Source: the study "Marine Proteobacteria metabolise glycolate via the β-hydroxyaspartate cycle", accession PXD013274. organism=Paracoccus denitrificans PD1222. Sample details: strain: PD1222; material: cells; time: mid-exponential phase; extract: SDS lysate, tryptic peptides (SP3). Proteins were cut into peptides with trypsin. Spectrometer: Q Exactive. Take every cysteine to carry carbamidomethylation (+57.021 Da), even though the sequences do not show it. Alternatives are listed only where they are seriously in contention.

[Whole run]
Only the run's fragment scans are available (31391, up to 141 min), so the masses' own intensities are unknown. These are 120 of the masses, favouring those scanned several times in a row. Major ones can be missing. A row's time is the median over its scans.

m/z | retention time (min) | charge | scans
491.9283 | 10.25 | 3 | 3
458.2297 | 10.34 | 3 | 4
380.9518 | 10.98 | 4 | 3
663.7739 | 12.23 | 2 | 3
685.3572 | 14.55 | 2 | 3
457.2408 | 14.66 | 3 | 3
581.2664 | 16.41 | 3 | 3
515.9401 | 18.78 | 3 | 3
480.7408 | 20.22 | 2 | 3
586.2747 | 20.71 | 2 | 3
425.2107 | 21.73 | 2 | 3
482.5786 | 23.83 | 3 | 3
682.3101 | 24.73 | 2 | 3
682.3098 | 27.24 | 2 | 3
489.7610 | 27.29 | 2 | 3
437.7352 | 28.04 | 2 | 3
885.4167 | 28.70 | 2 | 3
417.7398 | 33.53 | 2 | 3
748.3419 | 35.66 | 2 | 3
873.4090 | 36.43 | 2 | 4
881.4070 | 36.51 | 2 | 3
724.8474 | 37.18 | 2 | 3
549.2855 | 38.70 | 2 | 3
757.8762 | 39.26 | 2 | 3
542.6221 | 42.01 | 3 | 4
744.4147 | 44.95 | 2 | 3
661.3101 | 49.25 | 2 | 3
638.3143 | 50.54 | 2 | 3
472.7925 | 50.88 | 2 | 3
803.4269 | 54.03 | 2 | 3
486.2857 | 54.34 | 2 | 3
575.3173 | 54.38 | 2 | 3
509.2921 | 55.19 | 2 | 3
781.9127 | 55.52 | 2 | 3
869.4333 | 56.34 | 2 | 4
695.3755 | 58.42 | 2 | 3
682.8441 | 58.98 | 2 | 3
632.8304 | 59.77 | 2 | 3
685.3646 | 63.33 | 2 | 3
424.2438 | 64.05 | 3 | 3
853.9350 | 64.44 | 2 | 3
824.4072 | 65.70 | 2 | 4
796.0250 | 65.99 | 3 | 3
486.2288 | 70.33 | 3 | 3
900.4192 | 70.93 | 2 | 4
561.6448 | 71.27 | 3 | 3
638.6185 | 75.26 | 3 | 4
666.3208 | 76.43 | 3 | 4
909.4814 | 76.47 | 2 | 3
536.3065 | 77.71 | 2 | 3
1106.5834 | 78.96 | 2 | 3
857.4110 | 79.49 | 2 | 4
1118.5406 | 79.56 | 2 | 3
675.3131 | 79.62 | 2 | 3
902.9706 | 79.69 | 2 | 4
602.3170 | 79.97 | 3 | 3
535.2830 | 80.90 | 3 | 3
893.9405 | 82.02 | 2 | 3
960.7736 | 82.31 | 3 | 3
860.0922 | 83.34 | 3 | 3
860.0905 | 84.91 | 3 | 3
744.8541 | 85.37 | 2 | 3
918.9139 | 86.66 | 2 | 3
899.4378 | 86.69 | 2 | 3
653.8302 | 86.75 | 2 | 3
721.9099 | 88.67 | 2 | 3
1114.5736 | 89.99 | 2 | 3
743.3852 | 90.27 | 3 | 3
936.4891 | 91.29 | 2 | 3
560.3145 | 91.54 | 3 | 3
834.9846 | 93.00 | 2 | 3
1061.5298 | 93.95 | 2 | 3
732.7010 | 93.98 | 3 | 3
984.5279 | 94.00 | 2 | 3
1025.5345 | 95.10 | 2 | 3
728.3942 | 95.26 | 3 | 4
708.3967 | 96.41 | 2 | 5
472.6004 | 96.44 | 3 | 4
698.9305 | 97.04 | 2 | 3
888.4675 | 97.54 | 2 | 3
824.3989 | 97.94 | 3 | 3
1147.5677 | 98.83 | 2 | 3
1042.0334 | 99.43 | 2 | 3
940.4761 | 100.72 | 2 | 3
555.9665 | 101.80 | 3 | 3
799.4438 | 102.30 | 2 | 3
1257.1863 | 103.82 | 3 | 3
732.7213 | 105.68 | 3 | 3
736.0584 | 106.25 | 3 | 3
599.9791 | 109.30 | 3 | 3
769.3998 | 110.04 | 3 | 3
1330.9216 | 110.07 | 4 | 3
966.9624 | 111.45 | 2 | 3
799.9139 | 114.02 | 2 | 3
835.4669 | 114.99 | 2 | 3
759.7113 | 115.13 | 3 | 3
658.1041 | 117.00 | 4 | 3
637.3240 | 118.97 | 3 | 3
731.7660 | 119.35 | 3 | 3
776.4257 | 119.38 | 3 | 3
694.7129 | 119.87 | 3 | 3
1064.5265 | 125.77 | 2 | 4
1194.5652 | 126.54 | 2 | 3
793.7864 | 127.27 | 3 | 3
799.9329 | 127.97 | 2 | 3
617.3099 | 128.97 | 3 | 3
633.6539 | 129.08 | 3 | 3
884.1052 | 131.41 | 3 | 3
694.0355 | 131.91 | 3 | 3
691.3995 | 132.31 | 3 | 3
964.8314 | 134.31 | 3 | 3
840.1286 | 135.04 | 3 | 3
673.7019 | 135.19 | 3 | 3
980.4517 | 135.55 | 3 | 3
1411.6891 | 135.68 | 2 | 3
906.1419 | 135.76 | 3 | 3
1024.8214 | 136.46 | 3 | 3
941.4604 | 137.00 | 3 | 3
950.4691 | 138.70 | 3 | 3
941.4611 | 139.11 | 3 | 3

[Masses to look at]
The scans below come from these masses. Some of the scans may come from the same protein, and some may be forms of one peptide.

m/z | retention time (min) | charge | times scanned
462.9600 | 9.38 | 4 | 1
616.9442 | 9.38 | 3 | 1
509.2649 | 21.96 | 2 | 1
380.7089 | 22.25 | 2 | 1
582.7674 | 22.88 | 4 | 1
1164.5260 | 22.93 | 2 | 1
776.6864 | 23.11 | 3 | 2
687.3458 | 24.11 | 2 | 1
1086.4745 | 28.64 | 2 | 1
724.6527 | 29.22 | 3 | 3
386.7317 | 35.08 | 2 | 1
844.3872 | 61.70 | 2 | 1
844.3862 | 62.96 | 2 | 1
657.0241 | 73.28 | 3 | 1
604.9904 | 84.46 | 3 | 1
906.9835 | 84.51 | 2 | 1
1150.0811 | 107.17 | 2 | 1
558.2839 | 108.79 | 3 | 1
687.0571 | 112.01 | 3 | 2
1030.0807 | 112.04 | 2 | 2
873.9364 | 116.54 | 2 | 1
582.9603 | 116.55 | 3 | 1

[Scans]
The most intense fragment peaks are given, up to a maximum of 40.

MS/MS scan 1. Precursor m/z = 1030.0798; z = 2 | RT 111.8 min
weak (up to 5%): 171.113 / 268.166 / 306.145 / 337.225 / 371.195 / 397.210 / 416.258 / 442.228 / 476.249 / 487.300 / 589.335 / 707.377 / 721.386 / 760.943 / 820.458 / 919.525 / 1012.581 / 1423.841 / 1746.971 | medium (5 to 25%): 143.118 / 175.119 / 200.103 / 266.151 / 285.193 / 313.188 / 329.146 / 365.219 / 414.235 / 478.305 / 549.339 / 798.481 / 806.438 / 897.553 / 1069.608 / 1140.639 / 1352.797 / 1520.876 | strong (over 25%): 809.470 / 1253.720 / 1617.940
Matched peaks: y1 at 175.12 | y3 at 416.26 | y4 at 487.30 | y7 at 798.48 | y8 at 897.55 | y9 at 1012.58 | y10 at 1069.61 | y11 at 1140.64 | y12 at 1253.72 | y13 at 1352.80 | y14 at 1423.84 | y15 at 1520.88 | y15++ at 760.94 | y16 at 1617.94 | y16++ at 809.47 | y17 at 1746.97 | b3 at 200.10 | b4 at 313.19 | b5 at 442.23 | b8 at 707.38 | b9 at 806.44 | b10 at 919.53 | a4 at 285.19 | a5 at 414.24 | GI-CO internal at 143.12 | GI internal at 171.11 | PPA internal at 266.15 | PAV internal at 268.17 | PPAV internal at 365.22 | AGIE internal at 371.20 | GIEP internal at 397.21 | PPAVL internal at 478.31 | PPAVLA internal at 549.34
Possible sequences:
* AAGIEPPAVLAGDVPTLAQLR 99%
Source protein: Phage tail protein (Pden_1996, A1B3J4)

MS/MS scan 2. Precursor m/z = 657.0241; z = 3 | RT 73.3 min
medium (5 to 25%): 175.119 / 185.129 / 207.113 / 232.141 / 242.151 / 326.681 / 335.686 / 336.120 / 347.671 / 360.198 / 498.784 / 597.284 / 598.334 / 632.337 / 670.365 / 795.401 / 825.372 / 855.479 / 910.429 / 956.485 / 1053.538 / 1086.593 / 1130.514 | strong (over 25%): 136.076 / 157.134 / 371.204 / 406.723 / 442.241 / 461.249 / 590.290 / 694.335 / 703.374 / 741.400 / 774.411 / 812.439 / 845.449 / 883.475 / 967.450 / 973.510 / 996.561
Matched peaks: y1 at 175.12 | y4 at 360.20 | y5 at 461.25 | y6 at 590.29 | y7 at 703.37 | y8 at 774.41 | y9 at 845.45 | y10 at 973.51 | y11 at 1086.59 | b7 at 670.37 | b7++ at 335.69 | b8 at 741.40 | b8++ at 371.20 | b9 at 812.44 | b9++ at 406.72 | b10 at 883.48 | b10++ at 442.24 | b11 at 996.56 | b11++ at 498.78 | b13++ at 598.33 | y10-NH3 at 956.49 | b7-H2O++ at 326.68 | a10 at 855.48 | AL-CO internal at 157.13 | AL internal at 185.13 | LQ internal at 242.15
Possible sequences:
* RAQAATAAAALQAAIETGGAR 99%
Source protein: Phage tail protein (Pden_1996, A1B3J4)

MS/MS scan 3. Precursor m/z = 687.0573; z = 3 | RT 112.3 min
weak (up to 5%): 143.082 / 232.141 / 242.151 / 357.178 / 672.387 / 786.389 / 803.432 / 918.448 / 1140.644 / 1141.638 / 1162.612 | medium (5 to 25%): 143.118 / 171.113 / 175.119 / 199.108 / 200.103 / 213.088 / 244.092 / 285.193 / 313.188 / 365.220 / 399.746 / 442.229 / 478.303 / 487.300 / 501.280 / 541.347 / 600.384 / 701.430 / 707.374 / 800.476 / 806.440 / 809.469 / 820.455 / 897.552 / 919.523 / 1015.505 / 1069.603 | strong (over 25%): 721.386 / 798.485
Same neutral mass as scan 1, at another charge and at about the same time. Shared peaks include that scan's b10, y1, y4, y7, y8, y10, y11 and y16++.
Matched peaks: y1 at 175.12 | y4 at 487.30 | y5 at 600.38 | y6 at 701.43 | y7 at 798.49 | y7++ at 399.75 | y8 at 897.55 | y10 at 1069.60 | y11 at 1140.64 | y16++ at 809.47 | b2 at 143.08 | b3 at 200.10 | b4 at 313.19 | b5 at 442.23 | b8 at 707.37 | b9 at 806.44 | b10 at 919.52 | b13 at 1162.61 | a4 at 285.19 | GI-CO internal at 143.12 | GI internal at 171.11 | PT internal at 199.11 | QL internal at 242.15 | AGD internal at 244.09 | LAGD internal at 357.18 | PPAV internal at 365.22 | PPAVL internal at 478.30 | y11 isotope at 1141.64
Possible sequences:
* AAGIEPPAVLAGDVPTLAQLR 99%
Source protein: Phage tail protein (Pden_1996, A1B3J4)

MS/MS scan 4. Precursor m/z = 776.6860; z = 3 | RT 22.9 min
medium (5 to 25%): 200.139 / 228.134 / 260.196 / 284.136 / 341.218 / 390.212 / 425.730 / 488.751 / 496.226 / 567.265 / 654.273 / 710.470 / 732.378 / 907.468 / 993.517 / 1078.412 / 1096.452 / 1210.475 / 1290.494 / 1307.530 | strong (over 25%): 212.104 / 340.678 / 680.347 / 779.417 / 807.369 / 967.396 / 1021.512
Matched peaks: y2 at 260.20 | y7 at 807.37 | y8 at 967.40 | y9 at 1096.45 | y10 at 1210.48 | y11 at 1307.53 | y11++ at 654.27 | b4 at 496.23 | b5 at 567.27 | b5++ at 284.14 | b6 at 680.35 | b6++ at 340.68 | b7 at 779.42 | b7++ at 390.21 | b8++ at 425.73 | b9 at 907.47 | b10 at 1021.51 | y11-NH3 at 1290.49 | a10 at 993.52 | NP internal at 212.10 | VAG internal at 228.13 | LVAG internal at 341.22
Possible sequences:
* RSHDALVAGNPNECSNCGELK 99%
Source protein: Large ribosomal subunit protein bL32 (rpmF, A1B362)

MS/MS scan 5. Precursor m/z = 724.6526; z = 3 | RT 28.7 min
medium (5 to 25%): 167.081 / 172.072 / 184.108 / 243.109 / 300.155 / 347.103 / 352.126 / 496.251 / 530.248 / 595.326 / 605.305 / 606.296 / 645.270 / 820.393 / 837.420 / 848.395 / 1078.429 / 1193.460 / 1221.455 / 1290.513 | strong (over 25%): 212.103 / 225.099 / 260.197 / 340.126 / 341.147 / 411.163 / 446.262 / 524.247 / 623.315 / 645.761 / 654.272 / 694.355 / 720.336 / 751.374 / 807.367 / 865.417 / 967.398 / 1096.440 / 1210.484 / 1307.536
Relative to scan 4, the neutral mass is about 156.10 Da lighter. The peaks in common include scan 4's y2, y7, y8, y9, y10, y11 and y11++. Shifted by that mass: that scan's b4 to 340.13 (b3 here), b5 to 411.16 (b4 here), b6 to 524.25 (b5 here), b7 to 623.32 (b6 here), b9 to 751.37 (b8 here).
Matched peaks: y2 at 260.20 | y4 at 446.26 | y5 at 606.30 | y6 at 720.34 | y7 at 807.37 | y8 at 967.40 | y9 at 1096.44 | y10 at 1210.48 | y11 at 1307.54 | y11++ at 654.27 | b2 at 225.10 | b3 at 340.13 | b4 at 411.16 | b5 at 524.25 | b6 at 623.32 | b7 at 694.36 | b8 at 751.37 | b9 at 865.42 | y9-H2O at 1078.43 | y10-NH3 at 1193.46 | y11-NH3 at 1290.51 | y11-H2O++ at 645.27 | y11-NH3++ at 645.76 | b6-H2O at 605.31 | b9-NH3 at 848.40 | b11-NH3++ at 530.25 | a5 at 496.25 | a9 at 837.42 | GN internal at 172.07 | NP-CO internal at 184.11 | NP internal at 212.10 | AGN internal at 243.11 | DAL internal at 300.16 | PNE internal at 341.15 | CGE internal at 347.10
Possible sequences:
* SHDALVAGNPNECSNCGELK 99%
Source protein: Large ribosomal subunit protein bL32 (rpmF, A1B362)

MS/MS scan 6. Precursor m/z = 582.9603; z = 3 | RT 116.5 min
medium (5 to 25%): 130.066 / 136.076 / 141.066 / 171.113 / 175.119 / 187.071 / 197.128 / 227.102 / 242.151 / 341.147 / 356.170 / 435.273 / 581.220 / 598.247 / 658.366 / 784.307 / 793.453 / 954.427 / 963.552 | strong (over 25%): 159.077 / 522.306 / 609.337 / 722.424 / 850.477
Matched peaks: y1 at 175.12 | y3 at 435.27 | y4 at 522.31 | y5 at 609.34 | y6 at 722.42 | y7 at 793.45 | y8 at 850.48 | y9 at 963.55 | b2 at 187.07 | b8 at 784.31 | b10 at 954.43 | a2 at 159.08 | LG internal at 171.11 | PE internal at 227.10 | GAL internal at 242.15 | PEN internal at 341.15 | PENEGA internal at 598.25
Possible sequences:
* DAPENEGALGAISSFLR 99%
Source protein: Phage tail protein (Pden_1996, A1B3J4)

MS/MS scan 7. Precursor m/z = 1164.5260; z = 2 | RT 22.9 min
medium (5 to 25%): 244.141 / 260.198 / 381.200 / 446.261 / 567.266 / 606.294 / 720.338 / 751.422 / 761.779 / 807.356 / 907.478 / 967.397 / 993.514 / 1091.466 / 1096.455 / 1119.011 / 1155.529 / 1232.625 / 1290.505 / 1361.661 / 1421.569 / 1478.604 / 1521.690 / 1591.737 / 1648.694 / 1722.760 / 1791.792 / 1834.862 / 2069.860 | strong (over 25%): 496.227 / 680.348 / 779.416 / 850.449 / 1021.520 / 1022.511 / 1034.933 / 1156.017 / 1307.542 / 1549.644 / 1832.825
Same neutral mass as scan 4, at another charge and at about the same time. Recurring here: that scan's b6, b7, b9, b10, y2, y8, y9 and y11.
Matched peaks: y2 at 260.20 | y4 at 446.26 | y5 at 606.29 | y6 at 720.34 | y8 at 967.40 | y9 at 1096.46 | y11 at 1307.54 | y12 at 1421.57 | y13 at 1478.60 | y14 at 1549.64 | y15 at 1648.69 | y17 at 1832.83 | b2 at 244.14 | b3 at 381.20 | b4 at 496.23 | b5 at 567.27 | b6 at 680.35 | b7 at 779.42 | b8 at 850.45 | b9 at 907.48 | b10 at 1021.52 | b12 at 1232.63 | b13 at 1361.66 | b14 at 1521.69 | b16 at 1722.76 | b19++ at 1034.93 | b20++ at 1091.47 | y11-NH3 at 1290.51 | a7 at 751.42 | parent-H2O++ at 1155.53 | parent-NH3++ at 1156.02
Possible sequences:
* RSHDALVAGNPNECSNCGELK 98%
Source protein: Large ribosomal subunit protein bL32 (rpmF, A1B362)

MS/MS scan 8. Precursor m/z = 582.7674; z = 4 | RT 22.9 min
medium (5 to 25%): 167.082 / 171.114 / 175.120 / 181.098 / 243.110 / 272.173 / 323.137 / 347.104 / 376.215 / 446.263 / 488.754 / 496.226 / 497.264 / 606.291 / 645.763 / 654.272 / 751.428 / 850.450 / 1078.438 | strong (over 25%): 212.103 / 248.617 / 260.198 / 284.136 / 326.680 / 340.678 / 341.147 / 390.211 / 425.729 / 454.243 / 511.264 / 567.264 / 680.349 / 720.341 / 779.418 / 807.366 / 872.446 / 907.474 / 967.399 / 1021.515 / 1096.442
Same neutral mass as scan 7, in a different charge state and at about the same time. Shared peaks include scan 7's b9, b10, y2, y4, y5, y6, y8 and y9.
Matched peaks: y2 at 260.20 | y4 at 446.26 | y5 at 606.29 | y6 at 720.34 | y7 at 807.37 | y8 at 967.40 | y9 at 1096.44 | y11++ at 654.27 | b4 at 496.23 | b4++ at 248.62 | b5 at 567.26 | b5++ at 284.14 | b6 at 680.35 | b6++ at 340.68 | b7 at 779.42 | b7++ at 390.21 | b8 at 850.45 | b8++ at 425.73 | b9 at 907.47 | b9++ at 454.24 | b10 at 1021.52 | b10++ at 511.26 | y9-H2O at 1078.44 | y11-NH3++ at 645.76 | VA internal at 171.11 | NP internal at 212.10 | AGN internal at 243.11 | PNE-H2O internal at 323.14 | PNE internal at 341.15 | CGE internal at 347.10
Possible sequences:
* RSHDALVAGNPNECSNCGELK 99%
Source protein: Large ribosomal subunit protein bL32 (rpmF, A1B362)

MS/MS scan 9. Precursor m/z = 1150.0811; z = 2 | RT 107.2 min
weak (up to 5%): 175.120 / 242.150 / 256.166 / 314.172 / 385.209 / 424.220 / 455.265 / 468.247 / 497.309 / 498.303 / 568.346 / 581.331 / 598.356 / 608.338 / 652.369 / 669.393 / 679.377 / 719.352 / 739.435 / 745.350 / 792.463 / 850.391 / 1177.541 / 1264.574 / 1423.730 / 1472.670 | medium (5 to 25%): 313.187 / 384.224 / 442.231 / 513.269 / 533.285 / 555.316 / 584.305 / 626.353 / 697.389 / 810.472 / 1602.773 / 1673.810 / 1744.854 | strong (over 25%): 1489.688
Matched peaks: y1 at 175.12 | y4 at 533.29 | y6 at 719.35 | y7 at 850.39 | y11 at 1177.54 | y12 at 1264.57 | y14 at 1489.69 | y14++ at 745.35 | y15 at 1602.77 | y16 at 1673.81 | y17 at 1744.85 | b3 at 242.15 | b4 at 313.19 | b5 at 442.23 | b6 at 555.32 | b7 at 626.35 | b8 at 697.39 | b9 at 810.47 | y14-NH3 at 1472.67 | b5-H2O at 424.22 | b7-H2O at 608.34 | b8-H2O at 679.38 | b9-H2O at 792.46 | a7 at 598.36 | a8 at 669.39 | ALA internal at 256.17 | LAE internal at 314.17 | ALAE internal at 385.21
Possible sequences:
* GALAEIAALPQSGQAAMADWTAR 99%
Source protein: Phage tail protein (Pden_1996, A1B3J4)

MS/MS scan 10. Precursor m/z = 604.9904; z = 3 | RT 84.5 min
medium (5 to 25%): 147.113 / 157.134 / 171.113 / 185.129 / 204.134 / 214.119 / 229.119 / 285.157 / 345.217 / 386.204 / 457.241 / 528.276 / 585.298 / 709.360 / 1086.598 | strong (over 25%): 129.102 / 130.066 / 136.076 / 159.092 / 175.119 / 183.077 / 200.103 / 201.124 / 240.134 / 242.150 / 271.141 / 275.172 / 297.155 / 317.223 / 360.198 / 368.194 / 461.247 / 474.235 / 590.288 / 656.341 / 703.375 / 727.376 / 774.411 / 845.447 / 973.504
Against scan 2, this peptide measures about 156.10 Da lighter. Recurring here: that scan's y4, y5, y6, y7, y8, y9, y10 and y11. Moved by the same mass: scan 2's b8 to 585.30 (b7 here), b9 to 656.34 (b8 here), b10 to 727.38 (b9 here).
Matched peaks: y1 at 175.12 | y4 at 360.20 | y5 at 461.25 | y6 at 590.29 | y7 at 703.38 | y8 at 774.41 | y9 at 845.45 | y10 at 973.50 | y11 at 1086.60 | b2 at 200.10 | b3 at 271.14 | b7 at 585.30 | b8 at 656.34 | b9 at 727.38 | b2-NH3 at 183.08 | b9-H2O at 709.36 | AL-CO internal at 157.13 | AL internal at 185.13 | AAA internal at 214.12 | LQ internal at 242.15 | AAAA internal at 285.16
Possible sequences:
* AQAATAAAALQAAIETGGAR 99%
Source protein: Phage tail protein (Pden_1996, A1B3J4)

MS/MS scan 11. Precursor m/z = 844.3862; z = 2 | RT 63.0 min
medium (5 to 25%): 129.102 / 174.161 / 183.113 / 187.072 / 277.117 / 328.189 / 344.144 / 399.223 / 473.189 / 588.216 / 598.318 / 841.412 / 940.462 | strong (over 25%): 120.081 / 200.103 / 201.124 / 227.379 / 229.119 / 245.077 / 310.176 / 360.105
Matched peaks: b2 at 229.12 | b3 at 328.19 | b4 at 399.22 | b6 at 598.32 | b8 at 841.41 | b9 at 940.46 | b3-H2O at 310.18 | a2 at 201.12 | DA internal at 187.07 | AQ internal at 200.10 | DE internal at 245.08 | EVD internal at 344.14 | DED internal at 360.11 | DLDE internal at 473.19
Possible sequences:
* EVVAQANEVDLDEDAA 90%
Source protein: Large ribosomal subunit protein bL32 (rpmF, A1B362)

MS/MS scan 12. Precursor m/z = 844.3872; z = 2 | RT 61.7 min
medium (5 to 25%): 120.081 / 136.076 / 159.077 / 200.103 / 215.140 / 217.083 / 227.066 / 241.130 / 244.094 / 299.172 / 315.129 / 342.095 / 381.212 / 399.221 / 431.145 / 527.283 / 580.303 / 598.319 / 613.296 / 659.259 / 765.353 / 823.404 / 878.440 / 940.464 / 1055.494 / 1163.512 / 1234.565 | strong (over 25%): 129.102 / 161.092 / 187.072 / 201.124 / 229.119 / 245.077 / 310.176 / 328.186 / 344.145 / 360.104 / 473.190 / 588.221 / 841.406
The same precursor as scan 11. The peaks in common include scan 11's b2, b3, b4, b6 and b8.
Matched peaks: y2 at 161.09 | b2 at 229.12 | b3 at 328.19 | b4 at 399.22 | b5 at 527.28 | b6 at 598.32 | b8 at 841.41 | b10 at 1055.49 | b3-H2O at 310.18 | b4-H2O at 381.21 | b6-H2O at 580.30 | a2 at 201.12 | DA-CO internal at 159.08 | DA internal at 187.07 | AQ internal at 200.10 | DE-CO internal at 217.08 | DE-H2O internal at 227.07 | NE internal at 244.09 | DE internal at 245.08 | VAQ internal at 299.17 | ANE internal at 315.13 | DED-H2O internal at 342.10 | EVD internal at 344.15 | DED internal at 360.10 | DLDE internal at 473.19
Possible sequences:
* EVVAQANEVDLDEDAA 99%
Source protein: Large ribosomal subunit protein bL32 (rpmF, A1B362)

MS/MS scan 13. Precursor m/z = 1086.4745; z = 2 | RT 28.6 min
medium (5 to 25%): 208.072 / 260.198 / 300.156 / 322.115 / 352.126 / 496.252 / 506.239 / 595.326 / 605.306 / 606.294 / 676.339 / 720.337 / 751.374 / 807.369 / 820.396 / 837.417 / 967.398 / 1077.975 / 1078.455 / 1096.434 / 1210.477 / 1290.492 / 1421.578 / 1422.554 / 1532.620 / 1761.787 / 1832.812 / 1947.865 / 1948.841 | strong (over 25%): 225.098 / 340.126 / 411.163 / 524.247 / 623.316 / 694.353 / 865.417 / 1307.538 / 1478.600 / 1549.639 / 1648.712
Same neutral mass as scan 5, at another charge and at about the same time. The peaks in common include that scan's y2, y5, y6, y7, y8, y9, y10 and y11.
Matched peaks: y2 at 260.20 | y5 at 606.29 | y6 at 720.34 | y7 at 807.37 | y8 at 967.40 | y9 at 1096.43 | y10 at 1210.48 | y11 at 1307.54 | y12 at 1421.58 | y13 at 1478.60 | y14 at 1549.64 | y15 at 1648.71 | y16 at 1761.79 | y18 at 1947.87 | b2 at 225.10 | b3 at 340.13 | b4 at 411.16 | b5 at 524.25 | b6 at 623.32 | b7 at 694.35 | b8 at 751.37 | b9 at 865.42 | y14-NH3 at 1532.62 | b3-H2O at 322.12 | b5-H2O at 506.24 | b6-H2O at 605.31 | b7-H2O at 676.34 | a5 at 496.25 | a9 at 837.42 | DAL internal at 300.16
Possible sequences:
* SHDALVAGNPNECSNCGELK 99%
Source protein: Large ribosomal subunit protein bL32 (rpmF, A1B362)

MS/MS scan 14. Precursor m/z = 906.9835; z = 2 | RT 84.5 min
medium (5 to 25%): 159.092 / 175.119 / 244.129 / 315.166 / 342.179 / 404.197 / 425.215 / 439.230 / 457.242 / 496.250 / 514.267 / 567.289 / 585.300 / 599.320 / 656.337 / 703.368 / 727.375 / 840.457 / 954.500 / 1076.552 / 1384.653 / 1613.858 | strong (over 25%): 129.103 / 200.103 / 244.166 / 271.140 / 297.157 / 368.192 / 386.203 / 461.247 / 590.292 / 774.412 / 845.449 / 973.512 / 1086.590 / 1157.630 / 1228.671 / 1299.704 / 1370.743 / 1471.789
Same neutral mass as scan 10, at another charge and at about the same time. The peaks in common include scan 10's y1, y5, y6, y7, y8, y9, y10 and y11.
Matched peaks: y1 at 175.12 | y5 at 461.25 | y6 at 590.29 | y7 at 703.37 | y8 at 774.41 | y9 at 845.45 | y10 at 973.51 | y11 at 1086.59 | y12 at 1157.63 | y13 at 1228.67 | y14 at 1299.70 | y15 at 1370.74 | y16 at 1471.79 | y18 at 1613.86 | b2 at 200.10 | b3 at 271.14 | b4 at 342.18 | b6 at 514.27 | b7 at 585.30 | b8 at 656.34 | b9 at 727.38 | b10 at 840.46 | b5-H2O at 425.22 | b6-H2O at 496.25 | b7-H2O at 567.29 | AAT internal at 244.13 | AATA internal at 315.17
Possible sequences:
* AQAATAAAALQAAIETGGAR 99%
Source protein: Phage tail protein (Pden_1996, A1B3J4)
Apparently also in the isolation window: RAEEILQNWEDEKANFLQVCPK, 3+, precursor 906.45. Ions: y2 at 244.17 | y3 at 404.20 | b5 at 599.32 | b8 at 954.50 | y9 at 1076.55 | b11 at 1384.65

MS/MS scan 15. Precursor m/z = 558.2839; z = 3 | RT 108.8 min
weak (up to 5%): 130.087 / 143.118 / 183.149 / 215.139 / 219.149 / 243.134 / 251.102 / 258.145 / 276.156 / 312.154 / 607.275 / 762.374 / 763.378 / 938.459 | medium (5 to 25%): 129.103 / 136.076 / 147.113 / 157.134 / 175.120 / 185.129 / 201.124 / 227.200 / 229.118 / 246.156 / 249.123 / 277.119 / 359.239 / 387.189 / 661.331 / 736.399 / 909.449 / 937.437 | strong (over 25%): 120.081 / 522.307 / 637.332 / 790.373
Matched peaks: y1 at 175.12 | y2 at 246.16 | y3 at 359.24 | y4 at 522.31 | y5 at 637.33 | y6 at 736.40 | y12++ at 763.38 | b5 at 661.33 | b6 at 790.37 | b7 at 937.44 | a6 at 762.37 | a7 at 909.45 | LA-CO internal at 157.13 | LA internal at 185.13 | DL-CO internal at 201.12 | LE-CO internal at 215.14 | DL internal at 229.12 | LE internal at 243.13 | EF-CO internal at 249.12 | EF internal at 277.12 | imm F at 120.08 | imm Y at 136.08
Possible sequences:
* FRDLEEFVDYLAR 99%
Source protein: Pimeloyl-CoA biosynthesis protein BioC (Pden_4117, A1B9I7)

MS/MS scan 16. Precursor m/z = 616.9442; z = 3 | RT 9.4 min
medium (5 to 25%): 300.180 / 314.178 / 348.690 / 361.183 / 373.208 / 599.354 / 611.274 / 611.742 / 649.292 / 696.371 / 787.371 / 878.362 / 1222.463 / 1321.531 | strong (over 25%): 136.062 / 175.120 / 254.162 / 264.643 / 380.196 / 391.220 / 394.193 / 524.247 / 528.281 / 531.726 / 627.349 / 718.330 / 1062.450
Matched peaks: y1 at 175.12 | y3 at 361.18 | y4 at 524.25 | y6 at 718.33 | y7 at 878.36 | y9 at 1062.45 | y9++ at 531.73 | y10 at 1222.46 | y10++ at 611.74 | y11 at 1321.53 | b2 at 254.16 | b3 at 391.22 | b4 at 528.28 | b4++ at 264.64 | b5 at 627.35 | b5++ at 314.18 | b6 at 787.37 | b6++ at 394.19 | b3-H2O at 373.21 | a5 at 599.35 | parent-NH3+++ at 611.27
Possible sequences:
* RPHHVCPSCGHYADR 99%
Source protein: Large ribosomal subunit protein bL32 (rpmF, A1B362)

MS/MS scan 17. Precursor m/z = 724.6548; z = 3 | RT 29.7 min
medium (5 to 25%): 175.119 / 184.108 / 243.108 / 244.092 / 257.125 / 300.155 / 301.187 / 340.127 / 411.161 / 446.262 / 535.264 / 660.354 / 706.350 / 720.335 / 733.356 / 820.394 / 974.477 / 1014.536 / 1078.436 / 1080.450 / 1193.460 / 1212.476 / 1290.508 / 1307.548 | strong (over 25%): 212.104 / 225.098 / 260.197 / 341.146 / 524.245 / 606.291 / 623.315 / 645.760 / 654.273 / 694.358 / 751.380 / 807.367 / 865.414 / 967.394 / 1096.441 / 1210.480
The same precursor as scan 5. The peaks in common include scan 5's y5, y6, y7, y8, y9, y10, y11 and y11++.
Matched peaks: y2 at 260.20 | y4 at 446.26 | y5 at 606.29 | y6 at 720.34 | y7 at 807.37 | y8 at 967.39 | y9 at 1096.44 | y10 at 1210.48 | y11 at 1307.55 | y11++ at 654.27 | b2 at 225.10 | b3 at 340.13 | b4 at 411.16 | b5 at 524.25 | b6 at 623.32 | b7 at 694.36 | b8 at 751.38 | b9 at 865.41 | y9-H2O at 1078.44 | y10-NH3 at 1193.46 | y11-NH3 at 1290.51 | y11-NH3++ at 645.76 | b8-H2O at 733.36 | NP-CO internal at 184.11 | NP internal at 212.10 | AGN internal at 243.11 | NE internal at 244.09 | DAL internal at 300.16 | PNE internal at 341.15
Possible sequences:
* SHDALVAGNPNECSNCGELK 99%
Source protein: Large ribosomal subunit protein bL32 (rpmF, A1B362)

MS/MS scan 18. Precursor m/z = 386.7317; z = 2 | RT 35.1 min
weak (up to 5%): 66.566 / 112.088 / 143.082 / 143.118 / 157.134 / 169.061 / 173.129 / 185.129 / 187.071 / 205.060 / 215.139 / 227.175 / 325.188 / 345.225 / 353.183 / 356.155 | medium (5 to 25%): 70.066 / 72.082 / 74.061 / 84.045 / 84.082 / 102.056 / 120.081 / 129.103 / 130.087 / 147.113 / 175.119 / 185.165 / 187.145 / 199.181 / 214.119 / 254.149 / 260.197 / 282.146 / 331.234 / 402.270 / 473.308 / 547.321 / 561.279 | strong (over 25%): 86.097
Matched peaks: y1 at 147.11 | y2 at 260.20 | y3 at 331.23 | y4 at 402.27 | y5 at 473.31 | b2 at 187.07 | y1-H2O at 129.10 | y1-NH3 at 130.09 | b2-H2O at 169.06 | b3-H2O at 282.15 | b4-H2O at 353.18 | a1 at 102.06 | AA internal at 143.08 | LA-CO internal at 157.13 | LA internal at 185.13 | AAA internal at 214.12 | imm E-H2O at 84.05 | imm K-NH3 at 84.08 | imm L/I at 86.10
Possible sequences:
* EGLAAALK 99%
Source protein: Phage tail protein (Pden_1996, A1B3J4)

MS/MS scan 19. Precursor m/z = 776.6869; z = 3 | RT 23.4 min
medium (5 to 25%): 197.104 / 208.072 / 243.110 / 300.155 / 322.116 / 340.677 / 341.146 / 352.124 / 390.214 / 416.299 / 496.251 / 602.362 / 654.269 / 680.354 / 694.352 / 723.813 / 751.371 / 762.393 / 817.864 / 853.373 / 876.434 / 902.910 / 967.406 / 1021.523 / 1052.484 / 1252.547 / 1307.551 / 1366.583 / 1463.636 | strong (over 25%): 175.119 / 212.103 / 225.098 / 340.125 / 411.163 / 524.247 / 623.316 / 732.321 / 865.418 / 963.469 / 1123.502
The same neutral mass and time as scan 4, whose b6, b6++, b7++, b10, y8, y11 and y11++ are here too. So it is probably the same peptide, though this scan can't settle it alone.
Matched peaks: none made
Possible sequences: no reliable match

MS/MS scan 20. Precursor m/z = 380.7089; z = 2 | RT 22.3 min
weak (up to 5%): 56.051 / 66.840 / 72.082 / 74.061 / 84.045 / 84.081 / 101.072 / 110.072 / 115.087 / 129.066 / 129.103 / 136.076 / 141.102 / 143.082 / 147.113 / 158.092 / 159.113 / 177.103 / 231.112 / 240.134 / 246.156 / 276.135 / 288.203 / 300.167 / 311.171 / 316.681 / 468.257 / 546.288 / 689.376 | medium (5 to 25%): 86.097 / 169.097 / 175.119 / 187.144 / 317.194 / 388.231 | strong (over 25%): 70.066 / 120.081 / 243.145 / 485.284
Matched peaks: y1 at 175.12 | y2 at 246.16 | y3 at 317.19 | y4 at 388.23 | y5 at 485.28 | y5++ at 243.15 | y6++ at 316.68 | y7 at 689.38 | b2 at 129.07 | b3 at 276.14 | y1-NH3 at 158.09 | y3-NH3 at 300.17 | y5-NH3 at 468.26 | a2 at 101.07 | AA-CO internal at 115.09 | PA-CO internal at 141.10 | AA internal at 143.08 | PA internal at 169.10 | PAA internal at 240.13 | PAAA internal at 311.17 | imm P at 70.07 | imm F at 120.08
Possible sequences:
* AGFPAAAR 99%
Source protein: Phage tail protein (Pden_1996, A1B3J4)

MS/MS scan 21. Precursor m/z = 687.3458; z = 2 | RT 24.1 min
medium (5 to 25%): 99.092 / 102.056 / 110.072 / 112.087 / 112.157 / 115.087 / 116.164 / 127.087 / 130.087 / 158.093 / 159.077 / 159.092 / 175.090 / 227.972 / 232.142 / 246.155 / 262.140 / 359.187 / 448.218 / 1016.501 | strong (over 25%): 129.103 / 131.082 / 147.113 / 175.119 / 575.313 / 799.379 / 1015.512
Matched peaks: y1 at 175.12 | y5 at 575.31 | y9 at 1015.51 | b3 at 359.19 | b7 at 799.38 | y1-NH3 at 158.09 | a2 at 175.09 | SA-CO internal at 131.08 | SA internal at 159.08 | imm E at 102.06 | imm R-NH3 at 112.09
Possible sequences:
* AMRPVEDESAIR 90%
Source protein: Pimeloyl-CoA biosynthesis protein BioC (Pden_4117, A1B9I7)

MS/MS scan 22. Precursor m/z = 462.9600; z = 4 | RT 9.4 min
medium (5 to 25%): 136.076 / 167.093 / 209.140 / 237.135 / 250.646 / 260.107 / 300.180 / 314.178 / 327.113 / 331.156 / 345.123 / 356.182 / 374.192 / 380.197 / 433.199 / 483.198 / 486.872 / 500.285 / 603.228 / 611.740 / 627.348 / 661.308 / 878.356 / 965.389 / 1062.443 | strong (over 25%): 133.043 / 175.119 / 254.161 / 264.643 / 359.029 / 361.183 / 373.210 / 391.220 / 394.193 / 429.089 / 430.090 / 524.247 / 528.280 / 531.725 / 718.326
Same neutral mass as scan 16, in a different charge state and at about the same time. Shared peaks include scan 16's y1, y3, y4, y6, y7, y9, y9++ and y10++.
Matched peaks: y1 at 175.12 | y3 at 361.18 | y4 at 524.25 | y5 at 661.31 | y5++ at 331.16 | y6 at 718.33 | y7 at 878.36 | y8 at 965.39 | y8++ at 483.20 | y9 at 1062.44 | y9++ at 531.73 | y10++ at 611.74 | y12+++ at 486.87 | b2 at 254.16 | b3 at 391.22 | b4 at 528.28 | b4++ at 264.64 | b5 at 627.35 | b5++ at 314.18 | b6++ at 394.19 | y10-NH3++ at 603.23 | b2-NH3 at 237.14 | b3-H2O at 373.21 | b3-NH3 at 374.19 | a4 at 500.29 | VC internal at 260.11 | CPS-H2O internal at 327.11 | CPS internal at 345.12 | imm C(cam) at 133.04 | imm Y at 136.08
Possible sequences:
* RPHHVCPSCGHYADR 99%
Source protein: Large ribosomal subunit protein bL32 (rpmF, A1B362)

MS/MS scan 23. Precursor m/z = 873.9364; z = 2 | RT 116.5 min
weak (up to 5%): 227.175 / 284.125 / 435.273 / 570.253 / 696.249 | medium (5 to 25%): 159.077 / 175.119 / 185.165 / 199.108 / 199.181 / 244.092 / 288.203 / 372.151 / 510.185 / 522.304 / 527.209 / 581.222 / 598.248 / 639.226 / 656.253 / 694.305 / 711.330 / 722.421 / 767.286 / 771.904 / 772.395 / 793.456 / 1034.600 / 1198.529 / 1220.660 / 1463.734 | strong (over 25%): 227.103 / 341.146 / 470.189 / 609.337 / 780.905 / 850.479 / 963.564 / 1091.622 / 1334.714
The same neutral mass as scan 6, at another charge and at about the same time. Recurring here: scan 6's y1, y3, y4, y5, y6, y7, y8 and y9.
Matched peaks: y1 at 175.12 | y2 at 288.20 | y3 at 435.27 | y4 at 522.30 | y5 at 609.34 | y6 at 722.42 | y7 at 793.46 | y8 at 850.48 | y9 at 963.56 | y10 at 1034.60 | y11 at 1091.62 | y12 at 1220.66 | y13 at 1334.71 | y15++ at 780.91 | b3 at 284.13 | b5 at 527.21 | b6 at 656.25 | y15-H2O++ at 771.90 | y15-NH3++ at 772.40 | b5-NH3 at 510.19 | b6-NH3 at 639.23 | b7-NH3 at 696.25 | b8-NH3 at 767.29 | a2 at 159.08 | PE-CO internal at 199.11 | PE internal at 227.10 | EN internal at 244.09 | PEN internal at 341.15 | NEGA internal at 372.15 | PENE internal at 470.19 | PENEGA internal at 598.25
Possible sequences:
* DAPENEGALGAISSFLR 99%
Source protein: Phage tail protein (Pden_1996, A1B3J4)

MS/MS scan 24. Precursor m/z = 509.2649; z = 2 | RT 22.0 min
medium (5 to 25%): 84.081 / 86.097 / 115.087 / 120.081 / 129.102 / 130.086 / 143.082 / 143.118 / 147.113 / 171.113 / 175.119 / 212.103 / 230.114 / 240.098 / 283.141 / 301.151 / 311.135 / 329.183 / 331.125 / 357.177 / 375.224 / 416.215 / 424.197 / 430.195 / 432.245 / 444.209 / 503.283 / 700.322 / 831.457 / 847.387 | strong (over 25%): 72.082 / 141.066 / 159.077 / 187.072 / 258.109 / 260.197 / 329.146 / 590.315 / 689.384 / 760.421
Matched peaks: y1 at 147.11 | y2 at 260.20 | y3 at 375.22 | y4 at 432.25 | y5 at 503.28 | y6 at 590.32 | y7 at 689.38 | y8 at 760.42 | y9 at 831.46 | b2 at 187.07 | b3 at 258.11 | b4 at 329.15 | y1-H2O at 129.10 | y1-NH3 at 130.09 | b3-H2O at 240.10 | b4-H2O at 311.14 | a2 at 159.08 | a3 at 230.11 | a4 at 301.15 | AA-CO internal at 115.09 | AA internal at 143.08 | AV-CO internal at 143.12 | AV internal at 171.11 | AAVS internal at 329.18 | SAGD internal at 331.13 | DAAV internal at 357.18 | imm V at 72.08 | imm K-NH3 at 84.08 | imm L/I at 86.10
Possible sequences:
* ADAAVSAGDIK 99%
Source protein: Phage tail protein (Pden_1996, A1B3J4)

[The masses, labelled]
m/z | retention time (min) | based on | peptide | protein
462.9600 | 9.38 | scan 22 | RPHHVCPSCGHYADR | rpmF
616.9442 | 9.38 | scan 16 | RPHHVCPSCGHYADR | rpmF
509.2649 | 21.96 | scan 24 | ADAAVSAGDIK | Phage tail protein (A1B3J4)
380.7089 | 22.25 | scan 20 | AGFPAAAR | Phage tail protein (A1B3J4)
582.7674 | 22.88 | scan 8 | RSHDALVAGNPNECSNCGELK | rpmF
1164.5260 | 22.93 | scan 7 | RSHDALVAGNPNECSNCGELK | rpmF
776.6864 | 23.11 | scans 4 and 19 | RSHDALVAGNPNECSNCGELK | rpmF
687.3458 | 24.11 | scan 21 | AMRPVEDESAIR | Pimeloyl-CoA biosynthesis protein BioC (A1B9I7)
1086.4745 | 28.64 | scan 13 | SHDALVAGNPNECSNCGELK | rpmF
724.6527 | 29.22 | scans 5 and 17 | SHDALVAGNPNECSNCGELK | rpmF
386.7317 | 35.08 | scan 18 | EGLAAALK | Phage tail protein (A1B3J4)
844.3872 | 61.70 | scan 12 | EVVAQANEVDLDEDAA | rpmF
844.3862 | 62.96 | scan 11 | EVVAQANEVDLDEDAA | rpmF
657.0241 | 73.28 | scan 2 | RAQAATAAAALQAAIETGGAR | Phage tail protein (A1B3J4)
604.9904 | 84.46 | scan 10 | AQAATAAAALQAAIETGGAR | Phage tail protein (A1B3J4)
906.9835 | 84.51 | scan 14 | AQAATAAAALQAAIETGGAR | Phage tail protein (A1B3J4)
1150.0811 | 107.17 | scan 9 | GALAEIAALPQSGQAAMADWTAR | Phage tail protein (A1B3J4)
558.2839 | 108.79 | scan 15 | FRDLEEFVDYLAR | Pimeloyl-CoA biosynthesis protein BioC (A1B9I7)
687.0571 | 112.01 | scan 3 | AAGIEPPAVLAGDVPTLAQLR | Phage tail protein (A1B3J4)
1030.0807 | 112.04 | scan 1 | AAGIEPPAVLAGDVPTLAQLR | Phage tail protein (A1B3J4)
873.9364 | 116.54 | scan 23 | DAPENEGALGAISSFLR | Phage tail protein (A1B3J4)
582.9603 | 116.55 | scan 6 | DAPENEGALGAISSFLR | Phage tail protein (A1B3J4)

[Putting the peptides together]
- Scans 1, 2, 3, 6, 9, 10, 14, 18, 20, 23 and 24: 8 peptides of Phage tail protein (Pden_1996, A1B3J4). These scans cover residues 366-386, 395-448 and 471-504 of its 523 residues.
- Scans 4, 5, 7, 8, 11, 12, 13, 16, 17 and 22: 4 peptides of Large ribosomal subunit protein bL32 (rpmF, A1B362). These scans cover residues 17-68 of its 68 residues.
- Scans 15 and 21: 2 peptides of Pimeloyl-CoA biosynthesis protein BioC (Pden_4117, A1B9I7). These scans cover residues 145-156 and 186-198 of its 250 residues.